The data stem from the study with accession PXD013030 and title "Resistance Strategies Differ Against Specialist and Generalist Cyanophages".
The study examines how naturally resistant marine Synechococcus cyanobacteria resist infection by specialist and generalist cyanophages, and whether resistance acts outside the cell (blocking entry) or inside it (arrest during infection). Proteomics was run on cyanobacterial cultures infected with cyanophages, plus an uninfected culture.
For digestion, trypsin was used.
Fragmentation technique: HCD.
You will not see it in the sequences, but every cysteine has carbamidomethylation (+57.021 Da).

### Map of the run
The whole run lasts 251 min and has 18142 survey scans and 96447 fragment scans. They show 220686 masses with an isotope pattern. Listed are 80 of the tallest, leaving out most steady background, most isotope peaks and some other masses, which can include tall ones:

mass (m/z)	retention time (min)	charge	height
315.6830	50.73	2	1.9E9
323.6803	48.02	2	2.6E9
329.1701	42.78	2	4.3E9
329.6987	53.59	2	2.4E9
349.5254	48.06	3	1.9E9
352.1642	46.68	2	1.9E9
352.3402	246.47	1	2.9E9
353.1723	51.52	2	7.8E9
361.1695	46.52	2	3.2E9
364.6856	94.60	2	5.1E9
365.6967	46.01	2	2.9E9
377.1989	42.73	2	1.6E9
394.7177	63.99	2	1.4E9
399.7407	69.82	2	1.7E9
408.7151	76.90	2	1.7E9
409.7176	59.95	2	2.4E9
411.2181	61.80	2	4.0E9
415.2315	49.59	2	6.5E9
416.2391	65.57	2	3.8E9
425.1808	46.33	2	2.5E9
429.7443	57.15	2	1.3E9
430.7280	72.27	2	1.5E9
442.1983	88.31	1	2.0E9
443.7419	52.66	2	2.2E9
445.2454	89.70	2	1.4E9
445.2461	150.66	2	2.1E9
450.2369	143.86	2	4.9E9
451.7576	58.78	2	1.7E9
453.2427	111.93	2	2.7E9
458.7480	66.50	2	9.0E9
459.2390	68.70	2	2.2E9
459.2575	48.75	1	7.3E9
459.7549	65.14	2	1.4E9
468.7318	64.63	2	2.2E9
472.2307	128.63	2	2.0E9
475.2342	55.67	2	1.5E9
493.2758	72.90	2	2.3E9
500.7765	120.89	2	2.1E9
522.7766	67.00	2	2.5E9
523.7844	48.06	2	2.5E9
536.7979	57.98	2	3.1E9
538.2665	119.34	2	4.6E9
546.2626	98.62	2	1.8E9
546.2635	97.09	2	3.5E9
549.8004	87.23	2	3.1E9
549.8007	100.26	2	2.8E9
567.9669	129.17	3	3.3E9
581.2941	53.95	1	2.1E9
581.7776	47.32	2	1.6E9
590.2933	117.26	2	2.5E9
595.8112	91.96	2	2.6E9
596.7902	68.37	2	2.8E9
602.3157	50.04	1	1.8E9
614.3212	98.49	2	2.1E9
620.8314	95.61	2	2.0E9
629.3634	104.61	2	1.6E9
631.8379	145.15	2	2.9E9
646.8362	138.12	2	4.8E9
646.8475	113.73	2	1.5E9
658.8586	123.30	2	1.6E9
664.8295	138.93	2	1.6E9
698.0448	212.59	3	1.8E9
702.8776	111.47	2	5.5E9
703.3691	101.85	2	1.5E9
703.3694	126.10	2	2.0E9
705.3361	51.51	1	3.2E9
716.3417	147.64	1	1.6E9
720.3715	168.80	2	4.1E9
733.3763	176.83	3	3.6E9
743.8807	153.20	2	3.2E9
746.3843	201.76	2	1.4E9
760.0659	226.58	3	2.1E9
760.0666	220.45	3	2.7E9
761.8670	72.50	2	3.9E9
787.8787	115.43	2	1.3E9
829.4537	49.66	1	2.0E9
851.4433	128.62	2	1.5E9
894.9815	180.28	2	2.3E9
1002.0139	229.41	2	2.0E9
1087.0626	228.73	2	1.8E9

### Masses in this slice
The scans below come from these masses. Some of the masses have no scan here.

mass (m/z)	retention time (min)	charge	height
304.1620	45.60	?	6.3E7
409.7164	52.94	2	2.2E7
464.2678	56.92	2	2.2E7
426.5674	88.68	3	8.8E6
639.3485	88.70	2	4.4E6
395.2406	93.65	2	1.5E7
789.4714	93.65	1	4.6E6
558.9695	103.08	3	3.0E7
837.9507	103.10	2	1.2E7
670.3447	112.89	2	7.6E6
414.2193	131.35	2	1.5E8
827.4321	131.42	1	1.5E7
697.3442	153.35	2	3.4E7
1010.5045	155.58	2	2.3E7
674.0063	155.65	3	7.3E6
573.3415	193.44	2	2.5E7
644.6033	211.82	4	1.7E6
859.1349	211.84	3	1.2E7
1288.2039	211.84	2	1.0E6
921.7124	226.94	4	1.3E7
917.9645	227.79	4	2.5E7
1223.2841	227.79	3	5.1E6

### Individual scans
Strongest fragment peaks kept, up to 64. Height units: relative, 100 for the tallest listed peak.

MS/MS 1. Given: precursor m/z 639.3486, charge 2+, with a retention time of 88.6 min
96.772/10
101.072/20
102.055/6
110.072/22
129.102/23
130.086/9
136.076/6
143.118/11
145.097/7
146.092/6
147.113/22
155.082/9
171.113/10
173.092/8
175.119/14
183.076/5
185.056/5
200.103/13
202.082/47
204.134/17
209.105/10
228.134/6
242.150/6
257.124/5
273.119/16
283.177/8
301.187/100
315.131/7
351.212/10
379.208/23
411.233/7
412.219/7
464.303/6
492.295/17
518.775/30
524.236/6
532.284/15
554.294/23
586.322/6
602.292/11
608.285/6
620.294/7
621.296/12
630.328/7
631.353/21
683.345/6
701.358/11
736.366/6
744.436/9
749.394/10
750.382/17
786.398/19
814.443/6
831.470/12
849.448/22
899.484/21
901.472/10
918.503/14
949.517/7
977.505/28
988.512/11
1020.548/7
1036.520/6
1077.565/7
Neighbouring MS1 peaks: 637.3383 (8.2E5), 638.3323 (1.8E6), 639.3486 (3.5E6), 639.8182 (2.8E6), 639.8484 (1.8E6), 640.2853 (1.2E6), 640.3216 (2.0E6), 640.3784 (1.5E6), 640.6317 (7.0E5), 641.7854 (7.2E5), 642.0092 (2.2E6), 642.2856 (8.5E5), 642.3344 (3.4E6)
Ions assigned:
147.113 → y(1)
204.134 → y(2)
301.187 → y(3)
786.398 → y(7)
899.484 → y(8)
518.775 → y(9)++
554.294 → y(10)++
171.113 → b(2)
242.150 → b(3)
379.208 → b(4)
492.295 → b(5)
750.382 → b(7)
849.448 → b(8)
977.505 → b(9)
129.102 → y(1)-H2O
130.086 → y(1)-NH3
283.177 → y(3)-H2O
411.233 → y(4)-H2O
412.219 → y(4)-NH3
143.118 → a(2)
351.212 → a(4)
949.517 → a(9)
155.082 → internal PG
209.105 → internal AH
228.134 → internal VQ
101.072 → Imm-Q
102.055 → Imm-E
110.072 → Imm-H
Best match: GIAHIEEVQPGK, probability 99%

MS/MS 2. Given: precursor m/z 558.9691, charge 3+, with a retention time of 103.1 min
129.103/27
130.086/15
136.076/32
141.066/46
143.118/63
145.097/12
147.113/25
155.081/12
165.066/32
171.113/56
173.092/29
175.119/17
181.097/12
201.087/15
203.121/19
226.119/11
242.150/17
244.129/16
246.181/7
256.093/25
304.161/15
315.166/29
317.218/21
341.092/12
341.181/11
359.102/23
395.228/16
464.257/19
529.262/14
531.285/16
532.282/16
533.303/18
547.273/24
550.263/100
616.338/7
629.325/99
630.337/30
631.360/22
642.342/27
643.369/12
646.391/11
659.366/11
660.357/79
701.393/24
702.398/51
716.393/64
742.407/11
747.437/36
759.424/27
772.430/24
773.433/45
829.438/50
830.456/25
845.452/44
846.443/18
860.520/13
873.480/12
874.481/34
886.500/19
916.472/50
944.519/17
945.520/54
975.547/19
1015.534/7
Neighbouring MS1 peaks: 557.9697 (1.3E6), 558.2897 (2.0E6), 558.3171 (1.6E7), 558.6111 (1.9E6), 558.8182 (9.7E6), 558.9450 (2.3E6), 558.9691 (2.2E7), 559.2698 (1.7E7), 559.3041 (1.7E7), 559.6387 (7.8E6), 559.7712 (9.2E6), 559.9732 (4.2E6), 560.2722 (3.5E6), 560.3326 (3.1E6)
Ions assigned:
147.113 → y(1)
246.181 → y(2)
317.218 → y(3)
659.366 → y(6)
716.393 → y(7)
916.472 → y(9)
1015.534 → y(10)
244.129 → b(2)
173.092 → b(3)++
547.273 → b(5)
660.357 → b(6)
759.424 → b(7)
830.456 → b(8)
129.103 → y(1)-H2O
130.086 → y(1)-NH3
226.119 → b(2)-H2O
529.262 → b(5)-H2O
642.342 → b(6)-H2O
Best match: KDTTTIVAEGNEVAVK, probability 99%

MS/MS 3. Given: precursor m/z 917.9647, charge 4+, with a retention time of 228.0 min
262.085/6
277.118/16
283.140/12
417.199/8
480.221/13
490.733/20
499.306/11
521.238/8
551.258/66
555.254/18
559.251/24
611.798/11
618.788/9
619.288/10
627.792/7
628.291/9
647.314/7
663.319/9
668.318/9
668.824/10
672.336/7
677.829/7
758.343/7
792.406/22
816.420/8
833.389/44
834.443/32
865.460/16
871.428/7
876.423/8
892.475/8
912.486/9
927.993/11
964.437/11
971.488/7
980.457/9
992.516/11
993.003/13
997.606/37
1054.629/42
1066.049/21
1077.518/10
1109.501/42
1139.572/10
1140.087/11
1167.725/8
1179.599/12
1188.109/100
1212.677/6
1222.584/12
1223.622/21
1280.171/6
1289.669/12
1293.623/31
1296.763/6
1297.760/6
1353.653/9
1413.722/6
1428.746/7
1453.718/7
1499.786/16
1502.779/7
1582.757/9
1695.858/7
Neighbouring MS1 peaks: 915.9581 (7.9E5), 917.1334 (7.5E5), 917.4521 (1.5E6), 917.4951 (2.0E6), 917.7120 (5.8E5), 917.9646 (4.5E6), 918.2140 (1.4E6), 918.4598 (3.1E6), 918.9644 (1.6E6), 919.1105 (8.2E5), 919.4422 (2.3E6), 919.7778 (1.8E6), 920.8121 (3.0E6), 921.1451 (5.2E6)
Ions assigned:
1428.746 → y(12)
1499.786 → y(13)
892.475 → y(16)++
927.993 → y(17)++
992.516 → y(18)++
1066.049 → y(19)++
1139.572 → y(20)++
1188.109 → y(21)++
792.406 → y(21)+++
1223.622 → y(22)++
1280.171 → y(23)++
480.221 → b(4)
551.258 → b(5)
833.389 → b(8)
417.199 → b(8)++
980.457 → b(9)
490.733 → b(9)++
1109.501 → b(10)
555.254 → b(10)++
1222.584 → b(11)
611.798 → b(11)++
1293.623 → b(12)
647.314 → b(12)++
1695.858 → y(15)-NH3
1179.599 → y(21)-NH3++
277.118 → internal FE
283.140 → internal PGQ
521.238 → internal PFFE
559.251 → internal PGQFE
663.319 → internal PFFEAA
672.336 → internal PGQFEI
Best match: HNEVAPGQFEIAPFFEAANVASDHQQLIM(ox)TVLK as its M+1 isotope, probability 85%

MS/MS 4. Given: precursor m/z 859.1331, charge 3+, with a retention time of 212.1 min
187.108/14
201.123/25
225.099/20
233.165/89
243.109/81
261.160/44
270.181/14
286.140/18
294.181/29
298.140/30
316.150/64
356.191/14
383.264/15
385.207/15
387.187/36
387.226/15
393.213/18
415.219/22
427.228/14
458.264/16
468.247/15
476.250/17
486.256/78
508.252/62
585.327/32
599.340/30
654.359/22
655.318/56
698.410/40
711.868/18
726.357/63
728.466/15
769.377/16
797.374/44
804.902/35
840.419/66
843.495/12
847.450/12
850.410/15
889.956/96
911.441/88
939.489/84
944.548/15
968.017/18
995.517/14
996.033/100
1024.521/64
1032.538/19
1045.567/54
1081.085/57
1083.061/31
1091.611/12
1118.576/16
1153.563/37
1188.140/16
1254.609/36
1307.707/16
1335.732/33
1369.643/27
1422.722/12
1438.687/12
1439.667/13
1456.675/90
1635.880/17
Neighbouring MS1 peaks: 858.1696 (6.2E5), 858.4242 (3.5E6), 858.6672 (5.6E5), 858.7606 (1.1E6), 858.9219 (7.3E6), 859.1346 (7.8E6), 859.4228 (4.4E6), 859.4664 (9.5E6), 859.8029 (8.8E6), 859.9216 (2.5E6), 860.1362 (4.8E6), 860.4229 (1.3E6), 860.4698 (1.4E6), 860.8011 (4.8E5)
Ions assigned:
243.109 → y(2)
356.191 → y(3)
427.228 → y(4)
995.517 → y(9)
1307.707 → y(12)
654.359 → y(12)++
1422.722 → y(13)
711.868 → y(13)++
769.377 → y(14)++
804.902 → y(15)++
840.419 → y(16)++
889.956 → y(17)++
939.489 → y(18)++
996.033 → y(19)++
1045.567 → y(20)++
1081.085 → y(21)++
1188.140 → y(23)++
201.123 → b(2)
316.150 → b(3)
415.219 → b(4)
486.256 → b(5)
585.327 → b(6)
698.410 → b(7)
225.099 → y(2)-H2O
298.140 → b(3)-H2O
468.247 → b(5)-H2O
387.226 → a(4)
458.264 → a(5)
270.181 → internal VAV
286.140 → internal DVA
383.264 → internal VAVL
385.207 → internal DVAV
387.187 → internal TDVA
Best match: VTDVAVLVVAADDGVRPQTLEAISH, probability 99%

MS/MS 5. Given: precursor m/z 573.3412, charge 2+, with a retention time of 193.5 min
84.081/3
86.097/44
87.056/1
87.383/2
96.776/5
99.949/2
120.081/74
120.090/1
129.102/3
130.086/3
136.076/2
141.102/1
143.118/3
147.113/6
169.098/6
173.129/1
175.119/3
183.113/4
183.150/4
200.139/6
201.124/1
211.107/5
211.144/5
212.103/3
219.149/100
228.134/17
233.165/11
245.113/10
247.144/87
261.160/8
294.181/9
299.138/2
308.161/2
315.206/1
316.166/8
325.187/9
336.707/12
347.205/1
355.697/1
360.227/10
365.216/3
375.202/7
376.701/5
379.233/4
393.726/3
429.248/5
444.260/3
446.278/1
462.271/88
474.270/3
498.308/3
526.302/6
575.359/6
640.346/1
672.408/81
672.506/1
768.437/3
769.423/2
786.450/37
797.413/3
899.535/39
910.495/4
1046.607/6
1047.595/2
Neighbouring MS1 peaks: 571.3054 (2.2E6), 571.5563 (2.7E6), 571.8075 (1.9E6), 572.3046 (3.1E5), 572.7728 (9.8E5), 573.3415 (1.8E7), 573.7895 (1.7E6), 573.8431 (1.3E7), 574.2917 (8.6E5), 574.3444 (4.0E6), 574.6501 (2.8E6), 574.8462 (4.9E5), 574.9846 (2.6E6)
Ions assigned:
147.113 → y(1)
294.181 → y(2)
365.216 → y(3)
462.271 → y(4)
575.359 → y(5)
672.408 → y(6)
336.707 → y(6)++
786.450 → y(7)
393.726 → y(7)++
899.535 → y(8)
1046.607 → y(9)
247.144 → b(2)
360.227 → b(3)
474.270 → b(4)
129.102 → y(1)-H2O
130.086 → y(1)-NH3
347.205 → y(3)-H2O
444.260 → y(4)-H2O
769.423 → y(7)-NH3
219.149 → a(2)
446.278 → a(4)
141.102 → internal PA-CO
169.098 → internal PA
183.150 → internal PI-CO
200.139 → internal LN-CO
211.144 → internal PI
212.103 → internal NP
228.134 → internal LN
233.165 → internal FL-CO
261.160 → internal FL
316.166 → internal PAF
325.187 → internal LNP
375.202 → internal FLN
379.233 → internal PIPA
429.248 → internal IPAF
526.302 → internal PIPAF
84.081 → Imm-K-NH3
86.097 → Imm-L/I
87.056 → Imm-N
120.081 → Imm-F
Best match: VFLNPIPAFK, probability 99%

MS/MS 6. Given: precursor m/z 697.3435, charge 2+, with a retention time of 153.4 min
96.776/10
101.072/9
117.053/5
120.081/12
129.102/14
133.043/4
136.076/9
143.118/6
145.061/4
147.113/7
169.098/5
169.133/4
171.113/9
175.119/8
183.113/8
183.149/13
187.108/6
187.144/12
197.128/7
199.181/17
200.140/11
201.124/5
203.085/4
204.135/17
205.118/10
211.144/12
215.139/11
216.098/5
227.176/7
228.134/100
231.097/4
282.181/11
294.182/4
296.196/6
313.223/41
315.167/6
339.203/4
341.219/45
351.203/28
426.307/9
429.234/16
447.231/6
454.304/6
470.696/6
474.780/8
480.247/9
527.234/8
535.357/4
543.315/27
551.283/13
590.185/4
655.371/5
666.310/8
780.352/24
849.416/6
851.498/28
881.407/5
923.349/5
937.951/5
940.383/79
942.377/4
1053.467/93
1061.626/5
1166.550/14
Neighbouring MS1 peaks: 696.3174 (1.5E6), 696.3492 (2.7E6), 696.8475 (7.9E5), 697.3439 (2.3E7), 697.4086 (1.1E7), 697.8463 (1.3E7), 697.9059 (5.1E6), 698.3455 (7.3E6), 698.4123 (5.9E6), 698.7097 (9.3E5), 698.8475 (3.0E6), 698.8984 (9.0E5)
Ions assigned:
147.113 → y(1)
480.247 → y(4)
551.283 → y(5)
666.310 → y(6)
780.352 → y(7)
940.383 → y(8)
470.696 → y(8)++
1053.467 → y(9)
527.234 → y(9)++
1166.550 → y(10)
228.134 → b(3)
341.219 → b(4)
454.304 → b(5)
129.102 → y(1)-H2O
201.124 → y(2)-NH3
923.349 → y(8)-NH3
200.140 → a(3)
313.223 → a(4)
426.307 → a(5)
143.118 → internal GL-CO
171.113 → internal GL
199.181 → internal LI-CO
227.176 → internal LI
120.081 → Imm-F
133.043 → Imm-C(cam)
Best match: GGLILCNDADFAK, probability 99%

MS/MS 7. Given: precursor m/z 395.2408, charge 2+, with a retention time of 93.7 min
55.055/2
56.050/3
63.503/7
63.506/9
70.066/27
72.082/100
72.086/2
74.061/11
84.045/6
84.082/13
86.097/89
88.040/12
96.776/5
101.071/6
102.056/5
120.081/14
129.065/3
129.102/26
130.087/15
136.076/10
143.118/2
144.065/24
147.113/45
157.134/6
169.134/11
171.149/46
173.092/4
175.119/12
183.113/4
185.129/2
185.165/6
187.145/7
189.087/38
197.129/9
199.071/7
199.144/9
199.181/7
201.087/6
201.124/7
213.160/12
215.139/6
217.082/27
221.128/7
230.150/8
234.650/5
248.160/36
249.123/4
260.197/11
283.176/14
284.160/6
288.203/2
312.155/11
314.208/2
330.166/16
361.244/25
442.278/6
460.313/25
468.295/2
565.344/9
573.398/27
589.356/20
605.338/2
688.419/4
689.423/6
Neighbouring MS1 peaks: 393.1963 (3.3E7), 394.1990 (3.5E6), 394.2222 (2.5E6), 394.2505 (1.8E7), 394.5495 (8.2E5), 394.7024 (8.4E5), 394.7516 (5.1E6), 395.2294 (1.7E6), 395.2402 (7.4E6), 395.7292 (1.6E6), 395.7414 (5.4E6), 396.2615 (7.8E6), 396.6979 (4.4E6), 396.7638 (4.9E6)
Ions assigned:
147.113 → y(1)
260.197 → y(2)
361.244 → y(3)
460.313 → y(4)
573.398 → y(5)
688.419 → y(6)
217.082 → b(2)
330.166 → b(3)
129.102 → y(1)-H2O
130.087 → y(1)-NH3
199.071 → b(2)-H2O
312.155 → b(3)-H2O
74.061 → a(1)
189.087 → a(2)
183.113 → internal VT-H2O
185.165 → internal LV-CO
187.145 → internal TI-CO
197.129 → internal TI-H2O
201.124 → internal VT
213.160 → internal LV
215.139 → internal TI
314.208 → internal LVT
72.082 → Imm-V
84.082 → Imm-K-NH3
86.097 → Imm-L/I
88.040 → Imm-D
Best match: TDLVTIK, probability 99%

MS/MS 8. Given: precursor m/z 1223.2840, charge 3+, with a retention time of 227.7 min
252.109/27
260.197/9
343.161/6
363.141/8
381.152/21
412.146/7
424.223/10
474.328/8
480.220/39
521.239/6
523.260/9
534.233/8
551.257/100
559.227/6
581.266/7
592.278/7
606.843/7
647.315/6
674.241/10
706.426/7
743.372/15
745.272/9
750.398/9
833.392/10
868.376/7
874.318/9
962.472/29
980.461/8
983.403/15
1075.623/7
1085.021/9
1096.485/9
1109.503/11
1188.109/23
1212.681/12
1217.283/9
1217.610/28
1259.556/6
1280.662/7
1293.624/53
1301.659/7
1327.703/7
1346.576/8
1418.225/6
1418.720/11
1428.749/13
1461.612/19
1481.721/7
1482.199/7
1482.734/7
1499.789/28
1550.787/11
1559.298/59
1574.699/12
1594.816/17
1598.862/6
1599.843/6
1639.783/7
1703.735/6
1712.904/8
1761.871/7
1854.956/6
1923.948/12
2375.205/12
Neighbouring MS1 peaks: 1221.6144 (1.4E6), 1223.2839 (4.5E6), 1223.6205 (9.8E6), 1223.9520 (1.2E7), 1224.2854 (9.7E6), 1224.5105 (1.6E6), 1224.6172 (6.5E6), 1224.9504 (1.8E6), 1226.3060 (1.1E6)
Ions assigned:
260.197 → y(2)
1428.749 → y(12)
1499.789 → y(13)
750.398 → y(13)++
1598.862 → y(14)
1712.904 → y(15)
2375.205 → y(21)
1188.109 → y(21)++
1418.225 → y(25)++
1559.298 → y(28)++
1594.816 → y(29)++
252.109 → b(2)
381.152 → b(3)
480.220 → b(4)
551.257 → b(5)
833.392 → b(8)
980.461 → b(9)
1109.503 → b(10)
1293.624 → b(12)
647.315 → b(12)++
1085.021 → b(20)++
1550.787 → y(28)-NH3++
363.141 → b(3)-H2O
534.233 → b(5)-NH3
523.260 → a(5)
1217.283 → p-H2O+++
1217.610 → p-NH3+++
343.161 → internal NEV
521.239 → internal PFFE
592.278 → internal PFFEA
1418.720 → y(25)++ iso1
Best match: HNEVAPGQFEIAPFFEAANVASDHQQLIM(ox)TVLK, probability 90%

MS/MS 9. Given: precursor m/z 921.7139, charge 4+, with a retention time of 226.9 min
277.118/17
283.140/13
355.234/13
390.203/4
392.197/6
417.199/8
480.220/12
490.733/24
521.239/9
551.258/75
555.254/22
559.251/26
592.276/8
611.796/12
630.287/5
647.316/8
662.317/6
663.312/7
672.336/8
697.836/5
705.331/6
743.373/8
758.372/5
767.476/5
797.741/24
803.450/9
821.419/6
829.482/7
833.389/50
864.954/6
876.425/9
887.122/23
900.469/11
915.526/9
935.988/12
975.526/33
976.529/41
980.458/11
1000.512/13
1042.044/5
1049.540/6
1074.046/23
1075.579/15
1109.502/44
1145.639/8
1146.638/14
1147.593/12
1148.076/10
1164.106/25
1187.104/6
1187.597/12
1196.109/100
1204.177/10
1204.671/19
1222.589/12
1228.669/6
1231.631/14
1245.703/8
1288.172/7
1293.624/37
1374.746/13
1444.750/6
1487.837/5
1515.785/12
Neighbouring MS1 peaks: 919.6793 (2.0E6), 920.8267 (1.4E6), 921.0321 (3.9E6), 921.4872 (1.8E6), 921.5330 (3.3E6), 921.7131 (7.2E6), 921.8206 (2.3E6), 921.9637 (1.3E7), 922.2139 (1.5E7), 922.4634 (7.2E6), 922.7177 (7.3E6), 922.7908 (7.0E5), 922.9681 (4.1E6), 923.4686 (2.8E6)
Relative to scan 8, the neutral mass is about 16.00 Da heavier. Recurring here: that scan's b(4), b(5), b(8), b(9), b(10), b(12) and b(12)++. Shifted by that mass, divided by the ion's charge: scan 8's y(12) to 1444.750, y(13) to 1515.785, y(21)++ to 1196.109.
Ions assigned:
1444.750 → y(12)
1515.785 → y(13)
864.954 → y(15)++
900.469 → y(16)++
935.988 → y(17)++
1000.512 → y(18)++
1074.046 → y(19)++
1196.109 → y(21)++
797.741 → y(21)+++
1231.631 → y(22)++
821.419 → y(22)+++
1288.172 → y(23)++
480.220 → b(4)
551.258 → b(5)
705.331 → b(7)
833.389 → b(8)
417.199 → b(8)++
980.458 → b(9)
490.733 → b(9)++
1109.502 → b(10)
555.254 → b(10)++
1222.589 → b(11)
611.796 → b(11)++
1293.624 → b(12)
647.316 → b(12)++
1042.044 → y(19)-CH4SO++
1164.106 → y(21)-CH4SO++
1187.104 → y(21)-H2O++
1187.597 → y(21)-NH3++
277.118 → internal FE
283.140 → internal PGQ
355.234 → internal QLI
390.203 → internal FEI
392.197 → internal PFF
521.239 → internal PFFE
559.251 → internal PGQFE
592.276 → internal PFFEA
663.312 → internal PFFEAA
672.336 → internal PGQFEI
Best match: HNEVAPGQFEIAPFFEAANVASDH(ox)QQLIM(ox)TVLK, probability 65%

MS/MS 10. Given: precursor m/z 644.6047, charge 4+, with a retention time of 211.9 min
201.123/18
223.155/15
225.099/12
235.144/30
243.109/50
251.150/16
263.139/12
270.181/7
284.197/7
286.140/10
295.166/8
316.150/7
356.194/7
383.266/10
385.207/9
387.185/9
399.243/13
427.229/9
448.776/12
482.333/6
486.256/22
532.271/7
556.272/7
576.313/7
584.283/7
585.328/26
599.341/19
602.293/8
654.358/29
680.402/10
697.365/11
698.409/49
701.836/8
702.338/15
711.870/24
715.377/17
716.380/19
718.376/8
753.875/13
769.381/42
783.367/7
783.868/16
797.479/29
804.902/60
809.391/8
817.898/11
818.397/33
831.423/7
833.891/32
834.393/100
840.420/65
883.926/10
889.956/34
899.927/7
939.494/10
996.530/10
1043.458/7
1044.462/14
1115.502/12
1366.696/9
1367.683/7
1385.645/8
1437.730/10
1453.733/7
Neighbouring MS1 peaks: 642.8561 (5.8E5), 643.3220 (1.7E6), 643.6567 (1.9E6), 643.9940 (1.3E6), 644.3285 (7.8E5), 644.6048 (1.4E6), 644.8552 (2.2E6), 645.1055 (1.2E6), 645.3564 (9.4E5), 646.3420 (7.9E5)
The same neutral mass as scan 4, at another charge and at about the same time. The peaks in common include scan 4's y(4), y(12)++, y(13)++, y(14)++, y(15)++, y(16)++, y(17)++ and y(18)++.
Ions assigned:
243.109 → y(2)
356.194 → y(3)
427.229 → y(4)
556.272 → y(5)
576.313 → y(10)++
654.358 → y(12)++
711.870 → y(13)++
769.381 → y(14)++
804.902 → y(15)++
840.420 → y(16)++
889.956 → y(17)++
939.494 → y(18)++
201.123 → b(2)
316.150 → b(3)
486.256 → b(5)
585.328 → b(6)
698.409 → b(7)
797.479 → b(8)
225.099 → y(2)-H2O
831.423 → y(16)-H2O++
680.402 → b(7)-H2O
270.181 → internal VAV
284.197 → internal AVL
286.140 → internal DVA
383.266 → internal VAVL
385.207 → internal DVAV
387.185 → internal TDVA
Best match: VTDVAVLVVAADDGVRPQTLEAISH, probability 90%

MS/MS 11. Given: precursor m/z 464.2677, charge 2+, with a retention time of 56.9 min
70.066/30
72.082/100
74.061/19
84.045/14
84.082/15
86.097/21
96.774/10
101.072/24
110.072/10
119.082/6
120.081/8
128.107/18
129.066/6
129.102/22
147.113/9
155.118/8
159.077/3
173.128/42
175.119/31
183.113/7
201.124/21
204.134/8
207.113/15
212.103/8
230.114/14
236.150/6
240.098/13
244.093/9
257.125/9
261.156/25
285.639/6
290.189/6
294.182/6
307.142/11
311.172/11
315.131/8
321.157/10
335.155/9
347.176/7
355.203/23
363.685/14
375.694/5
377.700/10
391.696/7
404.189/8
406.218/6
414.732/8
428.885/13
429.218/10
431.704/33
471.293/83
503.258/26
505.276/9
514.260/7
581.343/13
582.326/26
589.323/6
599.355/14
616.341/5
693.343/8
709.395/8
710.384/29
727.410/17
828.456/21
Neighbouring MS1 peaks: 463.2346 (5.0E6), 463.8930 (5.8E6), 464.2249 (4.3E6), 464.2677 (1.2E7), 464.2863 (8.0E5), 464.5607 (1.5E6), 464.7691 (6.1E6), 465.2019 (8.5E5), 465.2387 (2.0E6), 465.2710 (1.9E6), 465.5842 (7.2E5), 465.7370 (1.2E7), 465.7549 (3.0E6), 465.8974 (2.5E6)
Ions assigned:
147.113 → y(1)
204.134 → y(2)
261.156 → y(3)
471.293 → y(5)
236.150 → y(5)++
599.355 → y(6)
727.410 → y(7)
828.456 → y(8)
414.732 → y(8)++
201.124 → b(2)
129.102 → y(1)-H2O
582.326 → y(6)-NH3
710.384 → y(7)-NH3
406.218 → y(8)-NH3++
183.113 → b(2)-H2O
311.172 → b(3)-H2O
173.128 → a(2)
212.103 → internal TQ-H2O
230.114 → internal TQ
257.125 → internal QQ
70.066 → Imm-P
72.082 → Imm-V
74.061 → Imm-T
84.045 → Imm-Q-NH3
84.082 → Imm-K-NH3
86.097 → Imm-L/I
101.072 → Imm-Q
Best match: VTQQPLGGK, probability 99%

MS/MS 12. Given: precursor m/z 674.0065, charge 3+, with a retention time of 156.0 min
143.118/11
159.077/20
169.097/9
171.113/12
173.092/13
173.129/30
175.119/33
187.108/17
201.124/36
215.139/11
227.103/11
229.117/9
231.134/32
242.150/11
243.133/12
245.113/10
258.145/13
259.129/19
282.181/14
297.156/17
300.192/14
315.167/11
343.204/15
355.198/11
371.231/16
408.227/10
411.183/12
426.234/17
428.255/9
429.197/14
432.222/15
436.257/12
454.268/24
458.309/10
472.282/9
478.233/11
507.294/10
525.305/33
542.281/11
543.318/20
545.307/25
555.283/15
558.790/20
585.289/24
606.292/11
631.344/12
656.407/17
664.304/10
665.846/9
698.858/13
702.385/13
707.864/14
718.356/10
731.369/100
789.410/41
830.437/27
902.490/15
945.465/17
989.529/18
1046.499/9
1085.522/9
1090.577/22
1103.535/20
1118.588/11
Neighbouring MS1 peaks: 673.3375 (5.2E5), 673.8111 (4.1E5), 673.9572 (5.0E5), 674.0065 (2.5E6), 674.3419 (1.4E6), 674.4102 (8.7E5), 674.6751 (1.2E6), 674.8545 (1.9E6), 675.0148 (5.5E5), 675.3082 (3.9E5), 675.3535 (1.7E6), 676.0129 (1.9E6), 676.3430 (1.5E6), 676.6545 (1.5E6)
Ions assigned:
175.119 → y(1)
432.222 → y(3)
545.307 → y(4)
731.369 → y(6)
830.437 → y(7)
945.465 → y(8)
1103.535 → y(10)
707.864 → y(13)++
159.077 → b(2)
258.145 → b(3)
315.167 → b(4)
478.233 → b(5)
606.292 → b(6)
1085.522 → y(10)-H2O
698.858 → y(13)-H2O++
297.156 → b(4)-H2O
585.289 → internal PTLGTD
Best match: SAVGYQPTLGTDVGELQER, probability 99%

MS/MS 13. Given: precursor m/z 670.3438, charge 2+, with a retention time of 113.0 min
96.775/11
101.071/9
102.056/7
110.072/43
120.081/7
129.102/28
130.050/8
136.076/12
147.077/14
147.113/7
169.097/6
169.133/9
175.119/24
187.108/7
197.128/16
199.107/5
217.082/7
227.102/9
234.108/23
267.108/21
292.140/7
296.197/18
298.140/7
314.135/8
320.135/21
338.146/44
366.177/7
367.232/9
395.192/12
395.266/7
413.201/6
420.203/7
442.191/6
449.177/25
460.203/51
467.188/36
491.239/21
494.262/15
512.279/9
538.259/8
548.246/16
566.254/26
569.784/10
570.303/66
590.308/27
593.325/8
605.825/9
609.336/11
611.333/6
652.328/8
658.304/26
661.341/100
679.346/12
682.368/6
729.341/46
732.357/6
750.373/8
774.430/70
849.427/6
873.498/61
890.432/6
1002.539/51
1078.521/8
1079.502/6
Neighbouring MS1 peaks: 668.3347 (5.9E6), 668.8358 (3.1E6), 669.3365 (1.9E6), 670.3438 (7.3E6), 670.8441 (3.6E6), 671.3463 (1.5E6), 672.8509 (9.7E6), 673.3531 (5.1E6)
Ions assigned:
175.119 → y(1)
420.203 → y(3)
491.239 → y(4)
590.308 → y(5)
661.341 → y(6)
774.430 → y(7)
873.498 → y(8)
1002.539 → y(9)
570.303 → y(10)++
605.825 → y(11)++
338.146 → b(3)
467.188 → b(4)
566.254 → b(5)
679.346 → b(6)
750.373 → b(7)
320.135 → b(3)-H2O
449.177 → b(4)-H2O
548.246 → b(5)-H2O
102.056 → a(1)
538.259 → a(5)
267.108 → internal HE
366.177 → internal HEV
110.072 → Imm-H
Best match: EAHEVLAVAMNR, probability 99%

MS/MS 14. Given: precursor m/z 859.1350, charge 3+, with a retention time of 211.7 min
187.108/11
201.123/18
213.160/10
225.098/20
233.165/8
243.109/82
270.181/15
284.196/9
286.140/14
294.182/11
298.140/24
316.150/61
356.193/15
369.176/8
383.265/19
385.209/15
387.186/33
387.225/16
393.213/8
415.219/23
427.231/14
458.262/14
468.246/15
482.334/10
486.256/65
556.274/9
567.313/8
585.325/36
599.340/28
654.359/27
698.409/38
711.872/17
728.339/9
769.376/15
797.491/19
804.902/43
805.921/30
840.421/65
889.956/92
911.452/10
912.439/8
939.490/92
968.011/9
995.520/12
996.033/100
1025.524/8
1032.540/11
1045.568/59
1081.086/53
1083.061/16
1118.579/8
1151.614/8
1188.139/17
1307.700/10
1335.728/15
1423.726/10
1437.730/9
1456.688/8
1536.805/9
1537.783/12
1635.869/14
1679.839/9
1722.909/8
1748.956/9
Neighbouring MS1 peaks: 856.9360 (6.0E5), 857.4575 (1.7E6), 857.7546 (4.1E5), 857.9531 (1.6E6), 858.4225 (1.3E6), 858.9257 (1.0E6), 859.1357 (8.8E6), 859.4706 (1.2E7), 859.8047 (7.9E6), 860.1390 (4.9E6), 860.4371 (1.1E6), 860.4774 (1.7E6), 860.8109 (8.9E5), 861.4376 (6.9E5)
The same precursor as scan 4 and at about the same time. The peaks in common include that scan's y(15)++, y(16)++, y(17)++, y(18)++, y(19)++, y(20)++, y(21)++ and y(23)++.
Ions assigned:
243.109 → y(2)
356.193 → y(3)
427.231 → y(4)
556.274 → y(5)
995.520 → y(9)
1151.614 → y(10)
1307.700 → y(12)
654.359 → y(12)++
711.872 → y(13)++
804.902 → y(15)++
1679.839 → y(16)
840.421 → y(16)++
889.956 → y(17)++
939.490 → y(18)++
996.033 → y(19)++
1045.568 → y(20)++
1081.086 → y(21)++
1188.139 → y(23)++
201.123 → b(2)
316.150 → b(3)
415.219 → b(4)
486.256 → b(5)
585.325 → b(6)
698.409 → b(7)
225.098 → y(2)-H2O
298.140 → b(3)-H2O
468.246 → b(5)-H2O
567.313 → b(6)-H2O
387.225 → a(4)
458.262 → a(5)
213.160 → internal VL
270.181 → internal VAV
284.196 → internal AVL
286.140 → internal DVA
383.265 → internal VAVL
385.209 → internal DVAV
387.186 → internal TDVA
Best match: VTDVAVLVVAADDGVRPQTLEAISH, probability 99%

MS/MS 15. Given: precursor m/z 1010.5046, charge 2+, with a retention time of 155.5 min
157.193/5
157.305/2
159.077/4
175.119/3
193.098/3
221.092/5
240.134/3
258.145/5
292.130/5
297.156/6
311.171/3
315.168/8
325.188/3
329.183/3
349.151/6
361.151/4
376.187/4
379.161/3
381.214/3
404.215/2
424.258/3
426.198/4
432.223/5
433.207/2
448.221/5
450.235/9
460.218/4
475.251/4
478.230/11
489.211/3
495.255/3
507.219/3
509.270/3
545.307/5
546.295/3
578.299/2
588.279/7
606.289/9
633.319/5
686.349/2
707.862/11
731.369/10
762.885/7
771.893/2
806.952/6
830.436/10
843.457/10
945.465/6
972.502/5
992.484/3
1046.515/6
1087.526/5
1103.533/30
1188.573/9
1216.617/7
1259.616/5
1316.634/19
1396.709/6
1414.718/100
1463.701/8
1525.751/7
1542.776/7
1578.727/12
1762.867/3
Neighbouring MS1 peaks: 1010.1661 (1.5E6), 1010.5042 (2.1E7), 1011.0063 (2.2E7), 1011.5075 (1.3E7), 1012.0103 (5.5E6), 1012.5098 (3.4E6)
Same neutral mass as scan 12, in a different charge state and at about the same time. Recurring here: that scan's y(1), y(3), y(4), y(6), y(7), y(8), y(10) and y(13)++.
Ions assigned:
175.119 → y(1)
432.223 → y(3)
545.307 → y(4)
731.369 → y(6)
830.436 → y(7)
945.465 → y(8)
1046.515 → y(9)
1103.533 → y(10)
1216.617 → y(11)
1414.718 → y(13)
707.862 → y(13)++
1542.776 → y(14)
771.893 → y(14)++
1762.867 → y(16)
159.077 → b(2)
258.145 → b(3)
315.168 → b(4)
478.230 → b(5)
606.289 → b(6)
1396.709 → y(13)-H2O
1525.751 → y(14)-NH3
762.885 → y(14)-H2O++
240.134 → b(3)-H2O
297.156 → b(4)-H2O
460.218 → b(5)-H2O
588.279 → b(6)-H2O
450.235 → a(5)
193.098 → internal GY-CO
221.092 → internal GY
292.130 → internal YQ
349.151 → internal GYQ
448.221 → internal VGYQ
Best match: SAVGYQPTLGTDVGELQER, probability 99%

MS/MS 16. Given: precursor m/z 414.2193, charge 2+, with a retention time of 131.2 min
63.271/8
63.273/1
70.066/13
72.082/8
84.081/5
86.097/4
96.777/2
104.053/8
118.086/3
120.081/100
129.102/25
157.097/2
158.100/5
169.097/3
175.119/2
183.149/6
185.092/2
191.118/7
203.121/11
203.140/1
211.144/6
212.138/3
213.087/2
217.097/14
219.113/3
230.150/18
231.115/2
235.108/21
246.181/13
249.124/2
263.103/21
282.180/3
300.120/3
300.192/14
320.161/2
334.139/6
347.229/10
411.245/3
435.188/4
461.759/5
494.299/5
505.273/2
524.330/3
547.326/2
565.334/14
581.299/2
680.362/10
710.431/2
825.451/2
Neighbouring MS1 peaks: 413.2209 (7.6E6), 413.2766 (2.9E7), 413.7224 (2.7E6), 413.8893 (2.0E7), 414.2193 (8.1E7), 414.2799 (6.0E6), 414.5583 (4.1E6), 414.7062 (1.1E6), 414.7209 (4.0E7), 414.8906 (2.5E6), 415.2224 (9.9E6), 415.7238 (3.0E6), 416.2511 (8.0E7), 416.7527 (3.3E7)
Ions assigned:
118.086 → y(1)
246.181 → y(2)
347.229 → y(3)
494.299 → y(4)
565.334 → y(5)
680.362 → y(6)
263.103 → b(2)
334.139 → b(3)
547.326 → y(5)-H2O
235.108 → a(2)
191.118 → internal AF-CO
212.138 → internal TK-H2O
219.113 → internal AF
230.150 → internal TK
231.115 → internal FT-H2O
249.124 → internal FT
320.161 → internal AFT
435.188 → internal DAFT
72.082 → Imm-V
84.081 → Imm-K-NH3
120.081 → Imm-F
Best match: FDAFTKV, probability 99%

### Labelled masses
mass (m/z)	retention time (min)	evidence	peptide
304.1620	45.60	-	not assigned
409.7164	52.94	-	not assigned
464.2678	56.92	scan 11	VTQQPLGGK
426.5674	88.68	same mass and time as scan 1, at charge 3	GIAHIEEVQPGK
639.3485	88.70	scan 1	GIAHIEEVQPGK
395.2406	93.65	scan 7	TDLVTIK
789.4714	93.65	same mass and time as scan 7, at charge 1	TDLVTIK
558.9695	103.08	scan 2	KDTTTIVAEGNEVAVK
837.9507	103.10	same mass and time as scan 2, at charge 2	KDTTTIVAEGNEVAVK
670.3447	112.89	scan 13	EAHEVLAVAMNR
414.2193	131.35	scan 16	FDAFTKV
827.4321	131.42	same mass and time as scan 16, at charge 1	FDAFTKV
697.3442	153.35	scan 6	GGLILCNDADFAK
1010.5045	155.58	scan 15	SAVGYQPTLGTDVGELQER
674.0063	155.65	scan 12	SAVGYQPTLGTDVGELQER
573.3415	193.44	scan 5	VFLNPIPAFK
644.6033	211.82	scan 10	VTDVAVLVVAADDGVRPQTLEAISH
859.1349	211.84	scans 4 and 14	VTDVAVLVVAADDGVRPQTLEAISH
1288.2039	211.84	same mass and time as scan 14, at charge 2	VTDVAVLVVAADDGVRPQTLEAISH
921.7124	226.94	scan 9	HNEVAPGQFEIAPFFEAANVASDH(ox)QQLIM(ox)TVLK (uncertain)
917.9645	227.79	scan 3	HNEVAPGQFEIAPFFEAANVASDHQQLIM(ox)TVLK as its M+1 isotope
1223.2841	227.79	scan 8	HNEVAPGQFEIAPFFEAANVASDHQQLIM(ox)TVLK